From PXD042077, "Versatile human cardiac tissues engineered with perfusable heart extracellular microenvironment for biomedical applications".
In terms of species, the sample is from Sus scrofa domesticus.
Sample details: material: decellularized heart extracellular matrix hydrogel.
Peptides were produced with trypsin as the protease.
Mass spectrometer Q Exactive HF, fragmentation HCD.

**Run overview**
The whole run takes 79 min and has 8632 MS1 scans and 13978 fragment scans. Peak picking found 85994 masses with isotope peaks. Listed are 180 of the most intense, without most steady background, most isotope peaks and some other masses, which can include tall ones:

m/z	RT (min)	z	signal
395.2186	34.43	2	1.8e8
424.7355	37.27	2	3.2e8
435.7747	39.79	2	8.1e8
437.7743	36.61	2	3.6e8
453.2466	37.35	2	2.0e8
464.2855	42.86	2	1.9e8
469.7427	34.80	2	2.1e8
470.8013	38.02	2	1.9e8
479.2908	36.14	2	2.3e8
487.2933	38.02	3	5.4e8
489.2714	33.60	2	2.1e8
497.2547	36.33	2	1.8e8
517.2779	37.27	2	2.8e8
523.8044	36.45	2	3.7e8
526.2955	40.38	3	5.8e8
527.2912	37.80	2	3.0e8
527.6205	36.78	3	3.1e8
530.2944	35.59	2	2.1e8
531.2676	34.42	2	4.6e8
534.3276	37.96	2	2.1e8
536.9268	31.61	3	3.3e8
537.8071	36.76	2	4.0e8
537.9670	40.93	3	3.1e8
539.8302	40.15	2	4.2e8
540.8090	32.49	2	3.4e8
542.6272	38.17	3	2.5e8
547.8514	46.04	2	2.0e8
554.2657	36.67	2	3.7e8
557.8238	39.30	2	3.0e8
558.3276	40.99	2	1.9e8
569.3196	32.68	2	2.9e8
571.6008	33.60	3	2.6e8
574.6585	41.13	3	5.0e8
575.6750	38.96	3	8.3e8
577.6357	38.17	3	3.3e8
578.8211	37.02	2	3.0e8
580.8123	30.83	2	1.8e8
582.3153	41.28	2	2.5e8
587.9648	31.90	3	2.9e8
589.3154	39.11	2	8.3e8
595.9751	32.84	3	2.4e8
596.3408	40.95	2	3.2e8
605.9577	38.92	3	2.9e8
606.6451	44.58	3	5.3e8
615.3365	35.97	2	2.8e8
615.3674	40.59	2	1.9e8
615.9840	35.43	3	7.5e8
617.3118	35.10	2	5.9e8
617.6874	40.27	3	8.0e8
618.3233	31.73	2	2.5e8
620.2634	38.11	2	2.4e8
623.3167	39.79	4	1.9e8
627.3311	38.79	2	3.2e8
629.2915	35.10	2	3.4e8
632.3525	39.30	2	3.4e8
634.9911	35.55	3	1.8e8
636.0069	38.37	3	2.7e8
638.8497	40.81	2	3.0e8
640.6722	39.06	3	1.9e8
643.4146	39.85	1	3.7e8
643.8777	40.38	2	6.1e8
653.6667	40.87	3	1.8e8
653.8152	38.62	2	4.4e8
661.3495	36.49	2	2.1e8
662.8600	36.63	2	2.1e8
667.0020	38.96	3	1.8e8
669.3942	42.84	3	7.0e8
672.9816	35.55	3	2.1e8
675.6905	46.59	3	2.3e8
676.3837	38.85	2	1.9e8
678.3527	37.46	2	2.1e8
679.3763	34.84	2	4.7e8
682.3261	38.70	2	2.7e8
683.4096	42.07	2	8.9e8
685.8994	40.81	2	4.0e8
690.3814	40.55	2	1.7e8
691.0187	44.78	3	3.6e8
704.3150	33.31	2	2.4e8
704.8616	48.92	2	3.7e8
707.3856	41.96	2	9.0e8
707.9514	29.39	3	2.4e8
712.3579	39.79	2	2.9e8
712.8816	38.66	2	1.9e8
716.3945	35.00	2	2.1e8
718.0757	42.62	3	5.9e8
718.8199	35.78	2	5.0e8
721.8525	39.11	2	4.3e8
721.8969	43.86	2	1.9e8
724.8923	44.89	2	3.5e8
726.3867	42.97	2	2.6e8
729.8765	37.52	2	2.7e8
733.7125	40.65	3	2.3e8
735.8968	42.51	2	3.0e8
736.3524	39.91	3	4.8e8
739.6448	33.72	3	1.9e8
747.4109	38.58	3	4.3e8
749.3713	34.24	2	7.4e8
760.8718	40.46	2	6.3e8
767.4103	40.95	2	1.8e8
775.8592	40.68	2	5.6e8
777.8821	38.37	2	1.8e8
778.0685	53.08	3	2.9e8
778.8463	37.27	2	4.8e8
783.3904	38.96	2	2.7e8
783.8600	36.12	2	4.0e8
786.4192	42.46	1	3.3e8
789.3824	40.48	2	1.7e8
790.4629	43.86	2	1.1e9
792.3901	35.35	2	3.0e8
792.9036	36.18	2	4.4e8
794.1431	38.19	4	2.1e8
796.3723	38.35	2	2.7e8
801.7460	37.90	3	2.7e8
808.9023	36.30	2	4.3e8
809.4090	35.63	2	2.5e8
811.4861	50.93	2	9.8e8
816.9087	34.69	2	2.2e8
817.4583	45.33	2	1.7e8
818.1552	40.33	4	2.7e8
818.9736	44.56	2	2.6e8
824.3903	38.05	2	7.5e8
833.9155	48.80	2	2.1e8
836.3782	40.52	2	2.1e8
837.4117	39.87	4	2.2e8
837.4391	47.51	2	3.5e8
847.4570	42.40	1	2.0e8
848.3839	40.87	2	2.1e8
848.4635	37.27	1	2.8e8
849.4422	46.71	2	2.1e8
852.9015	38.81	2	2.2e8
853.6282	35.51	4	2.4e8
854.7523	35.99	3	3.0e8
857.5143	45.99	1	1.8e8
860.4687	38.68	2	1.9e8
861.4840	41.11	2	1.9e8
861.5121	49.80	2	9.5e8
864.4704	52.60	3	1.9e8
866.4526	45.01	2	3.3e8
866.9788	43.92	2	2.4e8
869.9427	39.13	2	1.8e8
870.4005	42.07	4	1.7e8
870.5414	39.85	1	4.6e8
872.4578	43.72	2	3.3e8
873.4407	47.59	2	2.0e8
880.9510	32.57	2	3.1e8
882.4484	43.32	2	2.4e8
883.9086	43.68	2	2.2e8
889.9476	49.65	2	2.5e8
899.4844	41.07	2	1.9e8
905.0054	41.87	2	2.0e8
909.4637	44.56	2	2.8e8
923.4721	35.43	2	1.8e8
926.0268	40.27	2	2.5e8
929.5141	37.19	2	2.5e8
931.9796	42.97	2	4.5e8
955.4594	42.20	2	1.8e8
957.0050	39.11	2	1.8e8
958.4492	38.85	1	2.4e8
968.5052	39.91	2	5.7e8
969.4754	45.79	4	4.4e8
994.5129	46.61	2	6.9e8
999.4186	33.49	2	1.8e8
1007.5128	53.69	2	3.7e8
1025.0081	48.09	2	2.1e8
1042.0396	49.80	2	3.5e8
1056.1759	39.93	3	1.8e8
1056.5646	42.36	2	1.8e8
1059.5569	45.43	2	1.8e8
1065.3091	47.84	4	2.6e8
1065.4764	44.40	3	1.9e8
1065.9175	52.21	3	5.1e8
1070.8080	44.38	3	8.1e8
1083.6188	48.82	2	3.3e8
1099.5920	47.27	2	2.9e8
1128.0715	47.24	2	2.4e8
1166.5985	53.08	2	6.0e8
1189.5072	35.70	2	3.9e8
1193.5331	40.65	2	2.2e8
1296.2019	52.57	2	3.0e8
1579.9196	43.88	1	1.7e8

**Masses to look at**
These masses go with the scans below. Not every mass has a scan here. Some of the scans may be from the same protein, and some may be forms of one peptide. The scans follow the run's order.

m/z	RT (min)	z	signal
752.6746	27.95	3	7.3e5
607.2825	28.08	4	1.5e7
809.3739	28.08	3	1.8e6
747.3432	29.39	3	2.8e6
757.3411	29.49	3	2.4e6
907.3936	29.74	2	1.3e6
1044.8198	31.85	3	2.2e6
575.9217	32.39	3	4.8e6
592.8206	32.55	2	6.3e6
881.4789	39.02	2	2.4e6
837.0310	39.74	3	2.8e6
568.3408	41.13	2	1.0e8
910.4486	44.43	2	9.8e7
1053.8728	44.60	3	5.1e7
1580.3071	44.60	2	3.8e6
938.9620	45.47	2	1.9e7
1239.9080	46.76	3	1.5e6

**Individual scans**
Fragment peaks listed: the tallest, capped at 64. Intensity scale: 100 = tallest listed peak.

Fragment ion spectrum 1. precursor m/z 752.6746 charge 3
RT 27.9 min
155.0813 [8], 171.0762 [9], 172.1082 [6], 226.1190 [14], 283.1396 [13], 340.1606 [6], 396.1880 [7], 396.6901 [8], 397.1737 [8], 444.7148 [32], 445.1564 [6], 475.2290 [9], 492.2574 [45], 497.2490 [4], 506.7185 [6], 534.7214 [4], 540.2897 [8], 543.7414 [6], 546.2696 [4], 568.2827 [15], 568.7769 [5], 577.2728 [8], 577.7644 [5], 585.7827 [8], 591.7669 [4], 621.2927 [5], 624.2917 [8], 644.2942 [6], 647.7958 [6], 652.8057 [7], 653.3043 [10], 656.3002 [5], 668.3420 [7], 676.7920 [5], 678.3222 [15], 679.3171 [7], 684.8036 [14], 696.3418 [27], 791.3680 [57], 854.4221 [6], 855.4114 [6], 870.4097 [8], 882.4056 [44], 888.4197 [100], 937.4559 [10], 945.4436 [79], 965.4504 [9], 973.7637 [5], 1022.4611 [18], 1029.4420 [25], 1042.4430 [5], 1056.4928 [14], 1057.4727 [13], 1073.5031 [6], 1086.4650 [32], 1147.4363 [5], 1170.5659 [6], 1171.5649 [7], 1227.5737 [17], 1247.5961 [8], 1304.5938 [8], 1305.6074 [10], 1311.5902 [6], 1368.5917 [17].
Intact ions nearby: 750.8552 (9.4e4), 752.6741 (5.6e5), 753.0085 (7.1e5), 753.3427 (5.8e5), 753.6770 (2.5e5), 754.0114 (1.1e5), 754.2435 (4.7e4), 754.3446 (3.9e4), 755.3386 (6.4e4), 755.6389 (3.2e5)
Fragment ions: 492.2574 -> y4; 621.2927 -> y5 +E; 678.3222 -> y6 +G; 791.3680 -> y7 +P(ox); 396.1880 -> y7^2+; 888.4197 -> y8 +P; 444.7148 -> y8^2+; 945.4436 -> y9 +G; 1073.5031 -> y10 +Q; 1170.5659 -> y11 +P; 585.7827 -> y11^2+; 1227.5737 -> y12 +G; 497.2490 -> b5; 568.2827 -> b6 +A; 696.3418 -> b7 +Q; 882.4056 -> b9 +GE; 1029.4420 -> b10 +M(ox); 1086.4650 -> b11 +G; 543.7414 -> b11^2+; 1311.5902 -> b13 +PQ; 656.3002 -> b13^2+; 1368.5917 -> b14 +G; 684.8036 -> b14^2+; 475.2290 -> y4-NH3; 870.4097 -> y8-H2O; 577.2728 -> y11-NH3^2+; 679.3171 -> b7-NH3; 340.1606 -> b7-NH3^2+; 965.4504 -> b10-CH4SO; 506.7185 -> b10-NH3^2+; 1022.4611 -> b11-CH4SO; 1304.5938 -> b14-CH4SO; 540.2897 -> a6; 155.0813 -> GP internal; 171.0762 -> GP(ox) internal; 226.1190 -> PQ internal; 283.1396 -> GPQ internal; 397.1737 -> PP(ox)GE internal; 1171.5649 -> y11 isotope; 1305.6074 -> b14-CH4SO isotope
First choice: RGP(ox)P(ox)GAQGEM(ox)GPQGPP(ox)GEP(ox)GFR - leaning, 70%

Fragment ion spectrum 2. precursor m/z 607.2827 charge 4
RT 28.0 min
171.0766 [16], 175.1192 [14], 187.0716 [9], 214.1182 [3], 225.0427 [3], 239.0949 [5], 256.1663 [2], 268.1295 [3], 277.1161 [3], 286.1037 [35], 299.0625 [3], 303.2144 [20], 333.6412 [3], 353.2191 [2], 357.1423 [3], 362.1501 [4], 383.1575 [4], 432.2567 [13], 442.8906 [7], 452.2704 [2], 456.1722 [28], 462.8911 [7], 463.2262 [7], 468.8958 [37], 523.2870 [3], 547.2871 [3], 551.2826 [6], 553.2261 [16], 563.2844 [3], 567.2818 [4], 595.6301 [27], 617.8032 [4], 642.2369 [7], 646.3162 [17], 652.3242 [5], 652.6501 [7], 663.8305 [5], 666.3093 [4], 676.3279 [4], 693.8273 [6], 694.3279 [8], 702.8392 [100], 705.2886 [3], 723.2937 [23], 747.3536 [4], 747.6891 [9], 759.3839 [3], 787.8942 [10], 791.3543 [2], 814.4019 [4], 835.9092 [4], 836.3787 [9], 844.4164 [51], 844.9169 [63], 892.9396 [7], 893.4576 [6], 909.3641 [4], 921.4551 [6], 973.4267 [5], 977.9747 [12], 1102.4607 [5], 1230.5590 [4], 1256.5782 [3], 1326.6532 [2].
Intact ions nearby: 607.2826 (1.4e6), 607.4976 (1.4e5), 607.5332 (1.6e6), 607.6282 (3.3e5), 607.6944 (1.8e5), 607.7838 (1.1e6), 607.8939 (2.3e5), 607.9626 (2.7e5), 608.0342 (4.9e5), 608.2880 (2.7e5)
Fragment ions: 175.1192 -> y1 +R; 303.2144 -> y2 +K; 432.2567 -> y3 +E; 547.2871 -> y4 +D; 676.3279 -> y5 +E; 791.3543 -> y6 +D; 567.2818 -> y9^2+ +SVR; 617.8032 -> y10^2+ +T; 646.3162 -> y11^2+ +G; 702.8392 -> y12^2+ +P(ox); 468.8958 -> y12^3+; 759.3839 -> y13^2+ +L; 787.8942 -> y14^2+ +G; 844.4164 -> y15^2+ +P(ox); 563.2844 -> y15^3+; 892.9396 -> y16^2+ +P; 595.6301 -> y16^3+; 921.4551 -> y17^2+ +G; 977.9747 -> y18^2+ +P(ox); 652.3242 -> y18^3+; 747.3536 -> y21^3+ +P(ox)GD; 187.0716 -> b2 +GE; 357.1423 -> b4 +P(ox)G; 642.2369 -> b7 +DP(ox)G; 909.3641 -> b10 +PP(ox)G; 694.3279 -> y12-NH3^2+; 835.9092 -> y15-NH3^2+; 171.0766 -> P(ox)G internal; 268.1295 -> P(ox)GP internal; 286.1037 -> P(ox)GD internal; 383.1575 -> DP(ox)GP internal; 456.1722 -> P(ox)GDP(ox)G internal; 551.2826 -> P(ox)GPP(ox)GL internal; 553.2261 -> P(ox)GDP(ox)GP internal; 747.6891 -> y21^3+ isotope; 844.9169 -> y15^2+ isotope
First choice: GEP(ox)GDP(ox)GPP(ox)GLP(ox)GTSVRDEDEKR - leaning, 70%

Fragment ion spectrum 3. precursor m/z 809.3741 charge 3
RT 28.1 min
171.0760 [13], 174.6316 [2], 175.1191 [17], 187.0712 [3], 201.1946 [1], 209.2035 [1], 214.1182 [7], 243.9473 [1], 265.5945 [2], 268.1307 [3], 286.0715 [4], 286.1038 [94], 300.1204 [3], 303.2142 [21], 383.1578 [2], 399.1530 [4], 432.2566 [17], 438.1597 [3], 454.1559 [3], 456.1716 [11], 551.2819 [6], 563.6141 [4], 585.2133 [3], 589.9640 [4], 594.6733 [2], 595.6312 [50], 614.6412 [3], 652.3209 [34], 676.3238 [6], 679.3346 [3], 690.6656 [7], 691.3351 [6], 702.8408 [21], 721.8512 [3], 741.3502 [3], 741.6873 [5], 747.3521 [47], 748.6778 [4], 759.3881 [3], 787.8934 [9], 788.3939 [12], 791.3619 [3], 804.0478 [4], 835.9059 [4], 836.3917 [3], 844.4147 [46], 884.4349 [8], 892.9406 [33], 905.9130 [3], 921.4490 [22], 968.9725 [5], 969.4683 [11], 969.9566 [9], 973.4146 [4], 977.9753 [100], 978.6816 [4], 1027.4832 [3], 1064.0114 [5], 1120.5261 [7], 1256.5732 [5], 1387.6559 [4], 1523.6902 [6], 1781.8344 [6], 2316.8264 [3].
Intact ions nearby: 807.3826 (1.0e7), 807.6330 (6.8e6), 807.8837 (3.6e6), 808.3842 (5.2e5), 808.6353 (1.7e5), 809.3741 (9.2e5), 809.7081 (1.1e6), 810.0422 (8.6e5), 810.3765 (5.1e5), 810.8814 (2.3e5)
Fragment ions: 175.1191 -> y1 +R; 303.2142 -> y2 +K; 432.2566 -> y3 +E; 676.3238 -> y5 +ED; 791.3619 -> y6 +D; 702.8408 -> y12^2+; 759.3881 -> y13^2+ +L; 787.8934 -> y14^2+ +G; 844.4147 -> y15^2+ +P(ox); 892.9406 -> y16^2+ +P; 921.4490 -> y17^2+ +G; 977.9753 -> y18^2+ +P(ox); 1064.0114 -> y20^2+ +GD; 1120.5261 -> y21^2+ +P(ox); 747.3521 -> y21^3+; 187.0712 -> b2 +GE; 300.1204 -> b3 +P(ox); 585.2133 -> b6 +GDP(ox); 1387.6559 -> y12-NH3; 835.9059 -> y15-NH3^2+; 884.4349 -> y16-NH3^2+; 968.9725 -> y18-H2O^2+; 969.4683 -> y18-NH3^2+; 454.1559 -> b5-H2O; 171.0760 -> P(ox)G internal; 268.1307 -> P(ox)GP internal; 286.1038 -> P(ox)GD internal; 383.1578 -> DP(ox)GP internal; 399.1530 -> P(ox)GDP(ox) internal; 456.1716 -> P(ox)GDP(ox)G internal; 551.2819 -> P(ox)GPP(ox)GL internal; 788.3939 -> y14^2+ isotope
First choice: GEP(ox)GDP(ox)GPP(ox)GLP(ox)GTSVRDEDEKR - leaning, 75%

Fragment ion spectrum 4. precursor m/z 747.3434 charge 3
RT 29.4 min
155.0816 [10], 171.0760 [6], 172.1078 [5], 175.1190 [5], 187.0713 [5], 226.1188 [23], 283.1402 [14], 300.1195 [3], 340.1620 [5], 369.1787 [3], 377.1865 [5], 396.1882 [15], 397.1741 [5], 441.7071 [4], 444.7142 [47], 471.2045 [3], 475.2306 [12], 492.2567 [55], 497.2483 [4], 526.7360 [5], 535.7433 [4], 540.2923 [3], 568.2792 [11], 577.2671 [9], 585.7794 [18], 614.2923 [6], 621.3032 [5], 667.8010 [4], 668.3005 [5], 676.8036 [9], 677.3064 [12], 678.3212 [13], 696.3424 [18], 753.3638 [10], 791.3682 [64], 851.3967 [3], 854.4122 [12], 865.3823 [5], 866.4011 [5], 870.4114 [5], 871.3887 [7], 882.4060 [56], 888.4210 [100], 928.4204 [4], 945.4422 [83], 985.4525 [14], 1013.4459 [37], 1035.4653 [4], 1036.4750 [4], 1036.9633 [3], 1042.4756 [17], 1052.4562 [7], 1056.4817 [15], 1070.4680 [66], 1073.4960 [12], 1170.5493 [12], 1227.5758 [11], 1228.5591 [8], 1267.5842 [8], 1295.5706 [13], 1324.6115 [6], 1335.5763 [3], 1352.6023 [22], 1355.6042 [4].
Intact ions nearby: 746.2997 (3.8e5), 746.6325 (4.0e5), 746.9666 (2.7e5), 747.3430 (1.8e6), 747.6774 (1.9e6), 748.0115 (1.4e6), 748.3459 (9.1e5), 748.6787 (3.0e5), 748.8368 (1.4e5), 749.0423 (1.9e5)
Fragment ions: 175.1190 -> y1 +R; 492.2567 -> y4 +P(ox)GF; 621.3032 -> y5 +E; 678.3212 -> y6 +G; 791.3682 -> y7 +P(ox); 396.1882 -> y7^2+; 888.4210 -> y8 +P; 444.7142 -> y8^2+; 945.4422 -> y9 +G; 1073.4960 -> y10 +Q; 1170.5493 -> y11 +P; 585.7794 -> y11^2+; 1227.5758 -> y12 +G; 614.2923 -> y12^2+; 497.2483 -> b5; 568.2792 -> b6 +A; 696.3424 -> b7 +Q; 753.3638 -> b8 +G; 377.1865 -> b8^2+; 882.4060 -> b9 +E; 441.7071 -> b9^2+; 1013.4459 -> b10 +M; 1070.4680 -> b11 +G; 535.7433 -> b11^2+; 1295.5706 -> b13 +PQ; 1352.6023 -> b14 +G; 676.8036 -> b14^2+; 475.2306 -> y4-NH3; 870.4114 -> y8-H2O; 871.3887 -> y8-NH3; 928.4204 -> y9-NH3; 1056.4817 -> y10-NH3; 577.2671 -> y11-NH3^2+; 340.1620 -> b7-NH3^2+; 865.3823 -> b9-NH3; 1052.4562 -> b11-H2O; 526.7360 -> b11-H2O^2+; 1335.5763 -> b14-NH3; 667.8010 -> b14-H2O^2+; 540.2923 -> a6; 854.4122 -> a9; 985.4525 -> a10; 1042.4756 -> a11; 1267.5842 -> a13; 1324.6115 -> a14; 155.0816 -> GP internal; 171.0760 -> GP(ox) internal; 187.0713 -> GE internal; 226.1188 -> PQ internal; 283.1402 -> GPQ internal; 300.1195 -> P(ox)GE internal; 397.1741 -> PP(ox)GE internal; 668.3005 -> b14-H2O^2+ isotope; 677.3064 -> b14^2+ isotope
First choice: RGP(ox)P(ox)GAQGEMGPQGPP(ox)GEP(ox)GFR - leaning, 70%

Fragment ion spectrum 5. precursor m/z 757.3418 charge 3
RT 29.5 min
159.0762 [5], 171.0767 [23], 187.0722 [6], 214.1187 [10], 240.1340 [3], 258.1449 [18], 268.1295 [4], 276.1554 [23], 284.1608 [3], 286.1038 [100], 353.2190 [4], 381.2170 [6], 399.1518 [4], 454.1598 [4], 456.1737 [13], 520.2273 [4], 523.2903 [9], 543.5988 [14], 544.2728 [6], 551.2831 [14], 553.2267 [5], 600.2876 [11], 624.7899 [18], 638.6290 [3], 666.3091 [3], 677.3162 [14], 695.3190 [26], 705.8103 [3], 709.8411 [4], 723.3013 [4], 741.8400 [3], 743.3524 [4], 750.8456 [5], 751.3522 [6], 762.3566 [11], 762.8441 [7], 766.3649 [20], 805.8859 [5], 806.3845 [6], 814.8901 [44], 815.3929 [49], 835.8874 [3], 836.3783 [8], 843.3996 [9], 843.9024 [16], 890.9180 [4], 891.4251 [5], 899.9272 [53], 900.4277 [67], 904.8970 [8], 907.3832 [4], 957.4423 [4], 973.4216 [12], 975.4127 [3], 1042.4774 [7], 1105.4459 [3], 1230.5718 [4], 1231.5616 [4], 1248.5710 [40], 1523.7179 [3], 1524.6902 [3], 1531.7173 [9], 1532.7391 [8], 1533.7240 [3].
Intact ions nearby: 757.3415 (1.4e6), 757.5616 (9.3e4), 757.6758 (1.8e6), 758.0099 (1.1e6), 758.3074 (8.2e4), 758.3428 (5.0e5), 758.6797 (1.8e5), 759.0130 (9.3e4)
Fragment ions: 276.1554 -> y2 +EK; 520.2273 -> y4 +ED; 1248.5710 -> y11; 624.7899 -> y11^2+; 709.8411 -> y13^2+ +GL; 1531.7173 -> y14 +P(ox); 766.3649 -> y14^2+; 814.8901 -> y15^2+ +P; 843.3996 -> y16^2+ +G; 899.9272 -> y17^2+ +P(ox); 957.4423 -> y18^2+ +D; 1042.4774 -> y20^2+ +P(ox)G; 695.3190 -> y20^3+; 187.0722 -> b2 +GE; 258.1449 -> y2-H2O; 1230.5718 -> y11-H2O; 805.8859 -> y15-H2O^2+; 806.3845 -> y15-NH3^2+; 890.9180 -> y17-H2O^2+; 891.4251 -> y17-NH3^2+; 454.1598 -> b5-H2O; 159.0762 -> a2; 268.1295 -> P(ox)GP internal; 284.1608 -> P(ox)GL internal; 286.1038 -> P(ox)GD internal; 399.1518 -> P(ox)GDP(ox) internal; 456.1737 -> P(ox)GDP(ox)G internal; 551.2831 -> P(ox)GPP(ox)GL internal; 553.2267 -> P(ox)GDP(ox)GP internal; 815.3929 -> y15^2+ isotope; 843.9024 -> y16^2+ isotope; 900.4277 -> y17^2+ isotope
First choice: GEP(ox)GDP(ox)GPP(ox)GLP(ox)GTSVRDEDEK - tentative, 40%

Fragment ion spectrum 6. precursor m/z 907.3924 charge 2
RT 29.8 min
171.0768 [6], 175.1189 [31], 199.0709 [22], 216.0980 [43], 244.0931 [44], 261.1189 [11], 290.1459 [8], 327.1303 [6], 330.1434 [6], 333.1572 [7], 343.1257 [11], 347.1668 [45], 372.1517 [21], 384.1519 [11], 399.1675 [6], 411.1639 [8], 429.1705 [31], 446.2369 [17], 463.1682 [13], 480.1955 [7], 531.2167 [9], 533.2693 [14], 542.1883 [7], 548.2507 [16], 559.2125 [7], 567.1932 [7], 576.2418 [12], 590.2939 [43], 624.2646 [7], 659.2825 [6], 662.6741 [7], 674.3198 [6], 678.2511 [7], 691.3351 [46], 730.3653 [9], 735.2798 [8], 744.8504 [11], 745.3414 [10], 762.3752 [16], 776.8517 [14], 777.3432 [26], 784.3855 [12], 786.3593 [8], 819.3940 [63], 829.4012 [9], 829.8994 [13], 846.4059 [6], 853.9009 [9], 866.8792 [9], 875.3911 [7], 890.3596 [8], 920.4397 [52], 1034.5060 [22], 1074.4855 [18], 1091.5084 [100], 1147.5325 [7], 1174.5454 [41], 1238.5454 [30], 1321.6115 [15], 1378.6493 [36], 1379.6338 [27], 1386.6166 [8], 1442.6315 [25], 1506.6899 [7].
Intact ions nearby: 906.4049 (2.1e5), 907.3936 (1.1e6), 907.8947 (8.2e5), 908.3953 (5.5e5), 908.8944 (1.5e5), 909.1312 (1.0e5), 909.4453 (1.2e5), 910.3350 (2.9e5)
Fragment ions: 175.1189 -> y1 +R; 290.1459 -> y2 +D; 347.1668 -> y3 +G; 446.2369 -> y4 +V; 533.2693 -> y5 +S; 590.2939 -> y6 +G; 691.3351 -> y7 +T; 762.3752 -> y8 +A; 819.3940 -> y9 +G; 920.4397 -> y10 +T; 1091.5084 -> y12 +GN; 1238.5454 -> y13 +M(ox); 1442.6315 -> y15 +GF; 244.0931 -> b2 +(cam)-GE; 372.1517 -> b3 +Q; 429.1705 -> b4 +G; 576.2418 -> b5 +F; 330.1434 -> y3-NH3; 745.3414 -> y8-NH3; 1074.4855 -> y12-NH3; 1174.5454 -> y13-CH4SO; 1321.6115 -> y14-CH4SO; 1506.6899 -> y16-CH4SO; 776.8517 -> y16-H2O^2+; 777.3432 -> y16-NH3^2+; 411.1639 -> b4-H2O; 559.2125 -> b5-NH3; 659.2825 -> b6-CH4SO; 216.0980 -> a2; 548.2507 -> a5; 875.3911 -> p-CH4SO^2+; 333.1572 -> QGF internal
First choice: (cam)-GEQGFM(ox)GNTGATGSVGDR - leaning, 70%

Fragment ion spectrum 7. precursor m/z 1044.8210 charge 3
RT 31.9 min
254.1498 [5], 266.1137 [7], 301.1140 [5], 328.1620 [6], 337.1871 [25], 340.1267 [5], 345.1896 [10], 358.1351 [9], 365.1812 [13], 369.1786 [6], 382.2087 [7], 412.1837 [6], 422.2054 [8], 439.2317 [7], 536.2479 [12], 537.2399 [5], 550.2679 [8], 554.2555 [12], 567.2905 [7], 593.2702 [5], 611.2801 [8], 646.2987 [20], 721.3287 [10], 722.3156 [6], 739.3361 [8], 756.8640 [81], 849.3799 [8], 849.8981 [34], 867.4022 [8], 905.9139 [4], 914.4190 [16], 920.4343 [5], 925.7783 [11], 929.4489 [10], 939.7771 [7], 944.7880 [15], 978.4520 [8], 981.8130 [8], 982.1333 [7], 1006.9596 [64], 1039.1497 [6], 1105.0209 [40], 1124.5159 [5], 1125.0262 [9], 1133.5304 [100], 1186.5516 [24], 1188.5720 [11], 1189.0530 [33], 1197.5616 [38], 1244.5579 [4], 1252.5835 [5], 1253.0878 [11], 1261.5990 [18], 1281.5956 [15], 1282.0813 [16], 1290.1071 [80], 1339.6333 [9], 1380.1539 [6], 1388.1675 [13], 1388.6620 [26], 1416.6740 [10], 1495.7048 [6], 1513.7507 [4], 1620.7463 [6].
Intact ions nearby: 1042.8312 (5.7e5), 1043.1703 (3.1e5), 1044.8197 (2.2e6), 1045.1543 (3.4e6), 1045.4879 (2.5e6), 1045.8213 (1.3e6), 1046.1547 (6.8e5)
Fragment ions: 345.1896 -> y3 +P(ox)GR; 646.2987 -> y6 +P(ox)GM; 929.4489 -> y9 +P(ox)GL; 1186.5516 -> y12 +P(ox)GS; 756.8640 -> y15^2+ +P(ox)GR; 849.8981 -> y17^2+ +GE; 914.4190 -> y18^2+ +E; 978.4520 -> y19^2+ +Q; 1006.9596 -> y20^2+ +G; 1105.0209 -> y22^2+ +PV; 1133.5304 -> y23^2+ +G; 1197.5616 -> y24^2+ +Q; 1261.5990 -> y25^2+ +Q; 1290.1071 -> y26^2+ +G; 1339.6333 -> y27^2+ +V; 1388.1675 -> y28^2+ +P; 1416.6740 -> y29^2+ +G; 944.7880 -> y29^3+; 301.1140 -> b3 +GDQ; 358.1351 -> b4 +G; 554.2555 -> b6 +PV; 611.2801 -> b7 +G; 739.3361 -> b8 +Q; 867.4022 -> b9 +Q; 1620.7463 -> b17; 328.1620 -> y3-NH3; 1495.7048 -> y15-NH3; 905.9139 -> y18-NH3^2+; 1124.5159 -> y23-H2O^2+; 1125.0262 -> y23-NH3^2+; 1188.5720 -> y24-H2O^2+; 1189.0530 -> y24-NH3^2+; 1252.5835 -> y25-H2O^2+; 1253.0878 -> y25-NH3^2+; 1281.5956 -> y26-NH3^2+; 340.1267 -> b4-H2O; 536.2479 -> b6-H2O; 537.2399 -> b6-NH3; 593.2702 -> b7-H2O; 721.3287 -> b8-H2O; 722.3156 -> b8-NH3; 849.3799 -> b9-H2O; 1039.1497 -> p-NH3^3+; 254.1498 -> GPV internal; 382.2087 -> QGPV internal; 567.2905 -> PVGQQG internal; 1388.6620 -> y28^2+ isotope
First choice: GDQGPVGQQGPVGQEGEP(ox)GRP(ox)GSP(ox)GLP(ox)GMP(ox)GR - leaning, 65% / GDQGPVGQQGPVGQEGEP(ox)GRP(ox)GSP(ox)GLPGM(ox)P(ox)GR - doubtful, 5%
These differ only in where the modification sits.

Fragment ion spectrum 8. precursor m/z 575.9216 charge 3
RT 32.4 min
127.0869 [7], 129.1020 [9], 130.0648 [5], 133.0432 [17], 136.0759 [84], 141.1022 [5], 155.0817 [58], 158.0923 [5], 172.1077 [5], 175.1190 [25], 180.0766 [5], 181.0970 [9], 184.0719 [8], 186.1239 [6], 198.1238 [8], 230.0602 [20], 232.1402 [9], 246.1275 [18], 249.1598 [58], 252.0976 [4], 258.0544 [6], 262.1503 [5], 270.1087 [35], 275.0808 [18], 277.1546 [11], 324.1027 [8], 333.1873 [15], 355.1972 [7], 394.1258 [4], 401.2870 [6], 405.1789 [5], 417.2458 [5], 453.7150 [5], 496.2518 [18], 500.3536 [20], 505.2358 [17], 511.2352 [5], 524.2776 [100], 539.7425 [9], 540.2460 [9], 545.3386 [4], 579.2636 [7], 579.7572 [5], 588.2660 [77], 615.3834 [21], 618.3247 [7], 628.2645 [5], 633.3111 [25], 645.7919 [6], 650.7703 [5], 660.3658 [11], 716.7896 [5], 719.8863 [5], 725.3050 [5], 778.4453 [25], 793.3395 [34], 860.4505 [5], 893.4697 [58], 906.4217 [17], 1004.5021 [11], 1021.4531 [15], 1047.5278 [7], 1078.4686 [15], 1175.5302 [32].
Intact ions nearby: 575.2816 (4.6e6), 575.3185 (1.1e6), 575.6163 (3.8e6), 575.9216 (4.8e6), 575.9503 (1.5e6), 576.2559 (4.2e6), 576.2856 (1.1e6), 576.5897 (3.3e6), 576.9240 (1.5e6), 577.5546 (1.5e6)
Fragment ions: 175.1190 -> y1 +R; 262.1503 -> y2 +S; 333.1873 -> y3 +A; 496.2518 -> y4 +Y; 633.3111 -> y5 +H; 793.3395 -> y6 +C(cam); 906.4217 -> y7 +I; 453.7150 -> y7^2+; 1021.4531 -> y8 +D; 511.2352 -> y8^2+; 1078.4686 -> y9 +G; 539.7425 -> y9^2+; 1175.5302 -> y10 +P; 588.2660 -> y10^2+; 725.3050 -> y12^2+ +C(cam)N; 277.1546 -> b2 +LY; 158.0923 -> y1-NH3; 579.2636 -> y10-H2O^2+; 579.7572 -> y10-NH3^2+; 716.7896 -> y12-NH3^2+; 249.1598 -> a2; 127.0869 -> PG-CO internal; 155.0817 -> PG internal; 270.1087 -> PGD internal; 275.0808 -> C(cam)N internal; 324.1027 -> YC(cam) internal; 133.0432 -> imm(C(cam)); 136.0759 -> imm(Y); 540.2460 -> y9^2+ isotope
First choice: LYC(cam)NPGDIC(cam)HYASR - confident, 99%

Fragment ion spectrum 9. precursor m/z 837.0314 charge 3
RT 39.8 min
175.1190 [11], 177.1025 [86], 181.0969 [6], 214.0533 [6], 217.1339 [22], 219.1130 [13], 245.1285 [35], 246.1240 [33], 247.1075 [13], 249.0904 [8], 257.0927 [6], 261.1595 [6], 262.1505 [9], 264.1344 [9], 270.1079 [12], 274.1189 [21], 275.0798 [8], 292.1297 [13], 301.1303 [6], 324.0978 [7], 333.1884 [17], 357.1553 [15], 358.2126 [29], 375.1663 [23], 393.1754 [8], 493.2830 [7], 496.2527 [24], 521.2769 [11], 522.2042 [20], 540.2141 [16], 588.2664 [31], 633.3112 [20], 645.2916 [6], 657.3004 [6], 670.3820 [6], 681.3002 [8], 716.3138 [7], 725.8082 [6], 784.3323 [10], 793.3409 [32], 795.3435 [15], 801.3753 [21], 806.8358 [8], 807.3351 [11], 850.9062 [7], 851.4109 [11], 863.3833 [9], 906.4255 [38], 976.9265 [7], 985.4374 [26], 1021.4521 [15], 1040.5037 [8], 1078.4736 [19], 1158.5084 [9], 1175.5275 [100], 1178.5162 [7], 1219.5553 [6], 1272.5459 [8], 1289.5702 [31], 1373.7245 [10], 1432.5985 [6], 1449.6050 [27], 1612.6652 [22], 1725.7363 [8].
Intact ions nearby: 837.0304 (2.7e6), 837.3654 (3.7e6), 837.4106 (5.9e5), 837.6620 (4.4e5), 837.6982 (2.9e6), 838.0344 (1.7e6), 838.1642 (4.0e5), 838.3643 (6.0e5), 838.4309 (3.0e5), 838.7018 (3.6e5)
Against scan 8, the neutral mass is about 783.33 Da heavier. The peaks in common include that scan's y4, y5, y6, y7, y8, y9, y10 and y10^2+.
Fragment ions: 175.1190 -> y1 +R; 262.1505 -> y2 +S; 333.1884 -> y3 +A; 496.2527 -> y4 +Y; 633.3112 -> y5 +H; 793.3409 -> y6 +C(cam); 906.4255 -> y7 +I; 1021.4521 -> y8 +D; 1078.4736 -> y9 +G; 1175.5275 -> y10 +P; 588.2664 -> y10^2+; 1289.5702 -> y11 +N; 645.2916 -> y11^2+; 1449.6050 -> y12 +C(cam); 1612.6652 -> y13 +Y; 806.8358 -> y13^2+; 1725.7363 -> y14 +L; 863.3833 -> y14^2+; 985.4374 -> y16^2+ +PF; 292.1297 -> b2 +(cam)-FS; 393.1754 -> b3 +T; 540.2141 -> b4 +M(ox); 784.3323 -> b6 +PF; 1158.5084 -> y10-NH3; 1272.5459 -> y11-NH3; 976.9265 -> y16-NH3^2+; 274.1189 -> b2-H2O; 375.1663 -> b3-H2O; 522.2042 -> b4-H2O; 177.1025 -> a1; 264.1344 -> a2; 217.1339 -> PF-CO internal; 245.1285 -> PF internal; 249.0904 -> TM(ox) internal; 261.1595 -> FL internal; 270.1079 -> PGD internal; 275.0798 -> C(cam)N internal; 301.1303 -> HY internal; 358.2126 -> PFL internal; 521.2769 -> PFLY internal; 807.3351 -> y13^2+ isotope
First choice: (cam)-FSTM(ox)PFLYC(cam)NPGDIC(cam)HYASR - leaning, 75%

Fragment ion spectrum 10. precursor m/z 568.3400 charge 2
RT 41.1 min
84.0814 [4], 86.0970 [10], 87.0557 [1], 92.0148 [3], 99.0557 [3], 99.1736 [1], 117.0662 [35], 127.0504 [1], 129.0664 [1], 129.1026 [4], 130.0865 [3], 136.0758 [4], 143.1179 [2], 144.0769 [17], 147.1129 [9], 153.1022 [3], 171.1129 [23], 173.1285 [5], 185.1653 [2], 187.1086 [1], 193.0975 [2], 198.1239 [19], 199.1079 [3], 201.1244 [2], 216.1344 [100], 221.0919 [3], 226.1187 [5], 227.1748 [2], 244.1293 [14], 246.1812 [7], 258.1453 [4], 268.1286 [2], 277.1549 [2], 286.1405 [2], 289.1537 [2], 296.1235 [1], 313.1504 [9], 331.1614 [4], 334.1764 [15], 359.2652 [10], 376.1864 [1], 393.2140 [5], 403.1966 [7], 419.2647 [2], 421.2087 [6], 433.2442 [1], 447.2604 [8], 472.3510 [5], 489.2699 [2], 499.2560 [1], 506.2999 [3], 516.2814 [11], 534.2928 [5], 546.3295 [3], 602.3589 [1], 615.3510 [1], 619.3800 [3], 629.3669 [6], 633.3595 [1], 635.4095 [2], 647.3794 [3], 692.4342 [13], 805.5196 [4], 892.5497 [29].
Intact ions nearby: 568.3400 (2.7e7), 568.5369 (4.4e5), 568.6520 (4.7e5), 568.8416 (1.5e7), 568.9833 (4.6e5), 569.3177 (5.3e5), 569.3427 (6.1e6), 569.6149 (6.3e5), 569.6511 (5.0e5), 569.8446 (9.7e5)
Fragment ions: 147.1129 -> y1 +K; 246.1812 -> y2 +V; 359.2652 -> y3 +L; 472.3510 -> y4 +L; 635.4095 -> y5 +Y; 692.4342 -> y6 +G; 805.5196 -> y7 +I; 892.5497 -> y8 +S; 244.1293 -> b2 +(cam)-SV; 331.1614 -> b3 +S; 129.1026 -> y1-H2O; 130.0865 -> y1-NH3; 226.1187 -> b2-H2O; 313.1504 -> b3-H2O; 117.0662 -> a1; 216.1344 -> a2; 143.1179 -> IG-CO internal; 171.1129 -> IG internal; 173.1285 -> SI-CO internal; 187.1086 -> VS internal; 193.0975 -> GY-CO internal; 201.1244 -> SI internal; 221.0919 -> GY internal; 227.1748 -> LL internal; 258.1453 -> SIG internal; 277.1549 -> YL internal; 334.1764 -> IGY internal; 421.2087 -> SIGY internal; 447.2604 -> IGYL internal; 84.0814 -> imm(K-NH3); 86.0970 -> imm(L/I); 136.0758 -> imm(Y)
First choice: (cam)-SVSIGYLLVK - leaning, 70%

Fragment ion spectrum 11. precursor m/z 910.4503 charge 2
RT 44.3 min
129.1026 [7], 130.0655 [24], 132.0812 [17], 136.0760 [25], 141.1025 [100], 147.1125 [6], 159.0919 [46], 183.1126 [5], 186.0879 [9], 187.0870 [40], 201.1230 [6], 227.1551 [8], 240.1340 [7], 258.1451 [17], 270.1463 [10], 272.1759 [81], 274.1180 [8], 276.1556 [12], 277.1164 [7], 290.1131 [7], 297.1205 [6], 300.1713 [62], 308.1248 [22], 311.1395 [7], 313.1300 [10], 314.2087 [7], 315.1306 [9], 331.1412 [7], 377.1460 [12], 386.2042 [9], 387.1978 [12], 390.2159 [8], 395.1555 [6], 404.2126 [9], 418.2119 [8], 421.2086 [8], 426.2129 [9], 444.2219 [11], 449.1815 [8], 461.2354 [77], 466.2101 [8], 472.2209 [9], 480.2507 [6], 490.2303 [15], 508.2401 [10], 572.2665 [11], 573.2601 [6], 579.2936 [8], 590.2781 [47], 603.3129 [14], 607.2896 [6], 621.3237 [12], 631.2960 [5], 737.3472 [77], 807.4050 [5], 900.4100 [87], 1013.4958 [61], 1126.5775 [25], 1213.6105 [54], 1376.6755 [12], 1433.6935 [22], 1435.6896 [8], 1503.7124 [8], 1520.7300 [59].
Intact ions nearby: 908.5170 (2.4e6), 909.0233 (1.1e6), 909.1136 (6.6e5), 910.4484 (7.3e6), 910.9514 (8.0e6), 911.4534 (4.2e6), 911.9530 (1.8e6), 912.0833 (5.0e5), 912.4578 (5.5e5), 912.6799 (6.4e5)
Fragment ions: 147.1125 -> y1 +K; 276.1556 -> y2 +E; 404.2126 -> y3 +Q; 461.2354 -> y4 +G; 590.2781 -> y5 +E; 737.3472 -> y6 +F; 900.4100 -> y7 +Y; 1013.4958 -> y8 +L; 1126.5775 -> y9 +L; 1213.6105 -> y10 +S; 1376.6755 -> y11 +Y; 1433.6935 -> y12 +G; 1520.7300 -> y13 +S; 300.1713 -> b2 +LW; 444.2219 -> b4 +SG; 607.2896 -> b5 +Y; 807.4050 -> b7 +SL; 129.1026 -> y1-H2O; 258.1451 -> y2-H2O; 386.2042 -> y3-H2O; 572.2665 -> y5-H2O; 1503.7124 -> y13-NH3; 426.2129 -> b4-H2O; 272.1759 -> a2; 579.2936 -> a5; 183.1126 -> SL-H2O internal; 186.0879 -> GQ internal; 201.1230 -> SL internal; 274.1180 -> WS internal; 277.1164 -> FE internal; 290.1131 -> SGY-H2O internal; 297.1205 -> EGQ-H2O internal; 308.1248 -> SGY internal; 311.1395 -> YF internal; 313.1300 -> WSG-H2O internal; 314.2087 -> SLL internal; 315.1306 -> EGQ internal; 331.1412 -> WSG internal; 395.1555 -> SGYS internal; 421.2086 -> GYSL internal; 136.0760 -> imm(Y); 159.0919 -> imm(W)
First choice: LWSGYSLLYFEGQEK - confident, 99%

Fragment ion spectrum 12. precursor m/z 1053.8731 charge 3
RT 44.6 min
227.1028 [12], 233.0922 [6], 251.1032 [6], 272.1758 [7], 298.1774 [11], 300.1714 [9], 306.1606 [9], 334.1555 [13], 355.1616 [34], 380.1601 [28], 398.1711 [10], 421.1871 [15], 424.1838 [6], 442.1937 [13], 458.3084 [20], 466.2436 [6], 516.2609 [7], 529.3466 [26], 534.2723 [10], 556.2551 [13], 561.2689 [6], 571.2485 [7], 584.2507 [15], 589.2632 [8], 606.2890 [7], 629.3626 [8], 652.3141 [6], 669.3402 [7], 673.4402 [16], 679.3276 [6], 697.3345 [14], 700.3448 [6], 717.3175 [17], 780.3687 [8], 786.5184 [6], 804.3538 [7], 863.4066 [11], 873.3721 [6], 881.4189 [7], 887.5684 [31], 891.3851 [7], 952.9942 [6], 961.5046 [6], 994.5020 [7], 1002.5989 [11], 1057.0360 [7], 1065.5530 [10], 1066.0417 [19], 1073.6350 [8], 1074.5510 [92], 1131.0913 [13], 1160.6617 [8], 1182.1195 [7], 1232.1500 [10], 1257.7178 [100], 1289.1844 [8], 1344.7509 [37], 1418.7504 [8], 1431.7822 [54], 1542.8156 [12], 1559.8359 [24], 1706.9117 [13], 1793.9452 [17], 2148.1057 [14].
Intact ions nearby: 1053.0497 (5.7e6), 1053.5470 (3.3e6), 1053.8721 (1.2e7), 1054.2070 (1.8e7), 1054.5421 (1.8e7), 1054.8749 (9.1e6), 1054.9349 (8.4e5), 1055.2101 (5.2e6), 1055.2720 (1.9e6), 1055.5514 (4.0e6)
Fragment ions: -
First choice: unknown

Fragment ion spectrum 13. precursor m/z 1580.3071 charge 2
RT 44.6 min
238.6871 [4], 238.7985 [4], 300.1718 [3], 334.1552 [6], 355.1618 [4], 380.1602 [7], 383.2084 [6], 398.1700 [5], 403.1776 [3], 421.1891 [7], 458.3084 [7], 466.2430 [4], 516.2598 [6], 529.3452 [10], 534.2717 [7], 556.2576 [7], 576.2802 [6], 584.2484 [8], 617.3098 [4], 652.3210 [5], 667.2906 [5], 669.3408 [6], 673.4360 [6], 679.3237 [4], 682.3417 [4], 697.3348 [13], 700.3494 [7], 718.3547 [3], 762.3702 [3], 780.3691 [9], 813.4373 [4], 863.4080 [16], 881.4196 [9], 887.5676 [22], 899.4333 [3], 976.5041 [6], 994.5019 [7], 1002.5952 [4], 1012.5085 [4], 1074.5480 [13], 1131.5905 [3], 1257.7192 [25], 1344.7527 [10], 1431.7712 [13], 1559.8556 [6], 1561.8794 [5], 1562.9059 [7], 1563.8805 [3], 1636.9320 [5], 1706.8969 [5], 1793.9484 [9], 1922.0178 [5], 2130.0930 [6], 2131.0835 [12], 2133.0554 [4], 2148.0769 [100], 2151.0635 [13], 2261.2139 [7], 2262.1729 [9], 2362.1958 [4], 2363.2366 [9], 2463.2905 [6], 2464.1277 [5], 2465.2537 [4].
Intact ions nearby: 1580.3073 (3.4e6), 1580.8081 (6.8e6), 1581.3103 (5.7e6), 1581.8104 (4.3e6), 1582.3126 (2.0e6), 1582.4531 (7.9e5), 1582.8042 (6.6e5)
Fragment ions: -
First choice: not identified

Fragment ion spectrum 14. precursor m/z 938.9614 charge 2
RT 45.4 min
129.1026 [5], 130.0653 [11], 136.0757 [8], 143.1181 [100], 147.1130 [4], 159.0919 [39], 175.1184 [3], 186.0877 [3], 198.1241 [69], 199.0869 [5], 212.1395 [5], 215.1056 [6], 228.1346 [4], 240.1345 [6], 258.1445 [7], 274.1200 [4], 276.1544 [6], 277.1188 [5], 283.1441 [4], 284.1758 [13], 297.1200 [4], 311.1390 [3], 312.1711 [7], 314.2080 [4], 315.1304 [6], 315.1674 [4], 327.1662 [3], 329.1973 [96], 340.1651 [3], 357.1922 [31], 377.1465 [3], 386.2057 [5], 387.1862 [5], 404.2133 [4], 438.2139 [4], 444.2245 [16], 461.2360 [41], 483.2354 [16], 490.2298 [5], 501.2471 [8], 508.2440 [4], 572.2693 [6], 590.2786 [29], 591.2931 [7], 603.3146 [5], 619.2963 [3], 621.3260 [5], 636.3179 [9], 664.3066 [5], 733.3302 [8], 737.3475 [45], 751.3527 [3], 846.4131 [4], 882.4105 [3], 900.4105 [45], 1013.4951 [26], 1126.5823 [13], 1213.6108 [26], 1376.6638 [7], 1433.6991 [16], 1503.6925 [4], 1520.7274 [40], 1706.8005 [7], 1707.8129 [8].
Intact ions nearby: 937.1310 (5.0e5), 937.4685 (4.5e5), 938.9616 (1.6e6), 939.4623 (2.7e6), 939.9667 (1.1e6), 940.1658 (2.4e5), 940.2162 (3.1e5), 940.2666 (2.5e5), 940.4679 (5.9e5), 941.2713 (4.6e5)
Compared with scan 11, the neutral mass is about 57.02 Da heavier. Shared peaks include that scan's y6, y7, y8, y9, y10, y11, y12 and y13. Shifted by that mass: scan 11's b2 to 357.1922, b4 to 501.2471, b5 to 664.3066.
Fragment ions: 147.1130 -> y1 +K; 276.1544 -> y2 +E; 404.2133 -> y3 +Q; 461.2360 -> y4 +G; 590.2786 -> y5 +E; 737.3475 -> y6 +F; 900.4105 -> y7 +Y; 1013.4951 -> y8 +L; 1126.5823 -> y9 +L; 1213.6108 -> y10 +S; 1376.6638 -> y11 +Y; 1433.6991 -> y12 +G; 1520.7274 -> y13 +S; 1706.8005 -> y14 +W; 357.1922 -> b2 +(cam)-LW; 444.2245 -> b3 +S; 501.2471 -> b4 +G; 664.3066 -> b5 +Y; 129.1026 -> y1-H2O; 258.1445 -> y2-H2O; 386.2057 -> y3-H2O; 387.1862 -> y3-NH3; 572.2693 -> y5-H2O; 1503.6925 -> y13-NH3; 483.2354 -> b4-H2O; 733.3302 -> b6-H2O; 846.4131 -> b7-H2O; 143.1181 -> a1; 329.1973 -> a2; 636.3179 -> a5; 186.0877 -> GQ internal; 274.1200 -> WS internal; 277.1188 -> FE internal; 283.1441 -> YF-CO internal; 297.1200 -> EGQ-H2O internal; 311.1390 -> YF internal; 314.2080 -> SLL internal; 315.1304 -> EGQ internal; 136.0757 -> imm(Y); 159.0919 -> imm(W); 1707.8129 -> y14 isotope
First choice: (cam)-LWSGYSLLYFEGQEK - leaning, 70%

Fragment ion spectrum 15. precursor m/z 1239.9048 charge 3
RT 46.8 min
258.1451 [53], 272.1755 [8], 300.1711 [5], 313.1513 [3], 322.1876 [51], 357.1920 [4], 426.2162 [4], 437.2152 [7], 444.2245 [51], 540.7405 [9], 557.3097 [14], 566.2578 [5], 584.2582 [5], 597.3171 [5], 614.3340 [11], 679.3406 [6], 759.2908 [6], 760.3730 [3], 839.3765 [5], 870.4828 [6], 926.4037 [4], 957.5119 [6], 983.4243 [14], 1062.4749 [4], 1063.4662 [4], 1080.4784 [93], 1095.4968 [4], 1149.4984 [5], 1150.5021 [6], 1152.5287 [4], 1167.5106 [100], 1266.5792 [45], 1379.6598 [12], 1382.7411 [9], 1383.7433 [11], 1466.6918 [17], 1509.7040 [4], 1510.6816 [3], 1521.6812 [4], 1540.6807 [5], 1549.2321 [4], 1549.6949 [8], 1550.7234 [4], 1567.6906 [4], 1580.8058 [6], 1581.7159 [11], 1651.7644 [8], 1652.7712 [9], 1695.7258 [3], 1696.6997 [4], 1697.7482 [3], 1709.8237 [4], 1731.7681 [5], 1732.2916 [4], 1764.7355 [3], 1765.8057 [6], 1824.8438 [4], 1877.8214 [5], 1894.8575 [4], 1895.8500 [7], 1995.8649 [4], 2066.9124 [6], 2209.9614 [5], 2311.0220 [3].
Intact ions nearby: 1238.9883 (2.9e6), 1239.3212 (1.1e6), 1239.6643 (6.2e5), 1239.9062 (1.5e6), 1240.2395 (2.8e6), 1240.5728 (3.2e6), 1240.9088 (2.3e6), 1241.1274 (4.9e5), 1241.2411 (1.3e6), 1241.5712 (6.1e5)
Fragment ions: 322.1876 -> y2 +FR; 437.2152 -> y3 +D; 566.2578 -> y4 +E; 679.3406 -> y5 +L; 839.3765 -> y6 +C(cam); 926.4037 -> y7 +S; 983.4243 -> y8 +G; 1080.4784 -> y9 +P; 540.7405 -> y9^2+; 1167.5106 -> y10 +S; 584.2582 -> y10^2+; 1266.5792 -> y11 +V; 1379.6598 -> y12 +L; 1466.6918 -> y13 +S; 1765.8057 -> y17; 1894.8575 -> y18 +E; 258.1451 -> b2 +(cam)-SL; 444.2245 -> b3 +W; 557.3097 -> b4 +I; 614.3340 -> b5 +G; 1509.7040 -> b12; 2066.9124 -> b19; 1062.4749 -> b20^2+ +G; 1149.4984 -> y10-H2O; 1877.8214 -> y18-NH3; 426.2162 -> b3-H2O; 272.1755 -> LW-CO internal; 300.1711 -> LW internal; 357.1920 -> WIG internal; 1150.5021 -> y10-H2O isotope; 1895.8500 -> y18 isotope
First choice: (cam)-SLWIGYSFLM(ox)HTAAGDEGGGQSLVSPGSC(cam)LEDFR - leaning, 65%

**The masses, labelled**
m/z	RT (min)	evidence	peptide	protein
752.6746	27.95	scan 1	RGP(ox)P(ox)GAQGEM(ox)GPQGPP(ox)GEP(ox)GFR (uncertain)	COL4A2, if the peptide is right
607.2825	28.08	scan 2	GEP(ox)GDP(ox)GPP(ox)GLP(ox)GTSVRDEDEKR (uncertain)	COL4A2, if the peptide is right
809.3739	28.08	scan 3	GEP(ox)GDP(ox)GPP(ox)GLP(ox)GTSVRDEDEKR (uncertain)	COL4A2, if the peptide is right
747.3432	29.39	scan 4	RGP(ox)P(ox)GAQGEMGPQGPP(ox)GEP(ox)GFR (uncertain)	COL4A2, if the peptide is right
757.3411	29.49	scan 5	GEP(ox)GDP(ox)GPP(ox)GLP(ox)GTSVRDEDEK (only a guess)	COL4A2, if the peptide is right
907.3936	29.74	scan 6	(cam)-GEQGFM(ox)GNTGATGSVGDR (uncertain)	COL4A2, if the peptide is right
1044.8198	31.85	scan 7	GDQGPVGQQGPVGQEGEP(ox)GRP(ox)GSP(ox)GLP(ox)GMP(ox)GR (uncertain)	COL4A2, if the peptide is right
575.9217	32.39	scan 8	LYC(cam)NPGDIC(cam)HYASR	COL4A2
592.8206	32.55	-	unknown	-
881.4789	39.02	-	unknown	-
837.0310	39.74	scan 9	(cam)-FSTM(ox)PFLYC(cam)NPGDIC(cam)HYASR (uncertain)	COL4A2, if the peptide is right
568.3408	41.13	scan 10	(cam)-SVSIGYLLVK (uncertain)	COL4A2, if the peptide is right
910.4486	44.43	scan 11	LWSGYSLLYFEGQEK	COL4A2
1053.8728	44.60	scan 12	unknown	-
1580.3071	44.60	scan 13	unknown	-
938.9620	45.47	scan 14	(cam)-LWSGYSLLYFEGQEK (uncertain)	COL4A2, if the peptide is right
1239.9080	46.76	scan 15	(cam)-SLWIGYSFLM(ox)HTAAGDEGGGQSLVSPGSC(cam)LEDFR (uncertain)	COL4A2, if the peptide is right

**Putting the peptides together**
- Scans 8 and 11: 2 peptides of Collagen type IV alpha 2 chain (COL4A2, A0A8D1VPA3). These scans cover residues 1664-1678 and 1700-1713 of its 1865 residues. Scans 1, 2, 3, 4, 5, 6, 7, 9, 10, 14 and 15 may belong here too.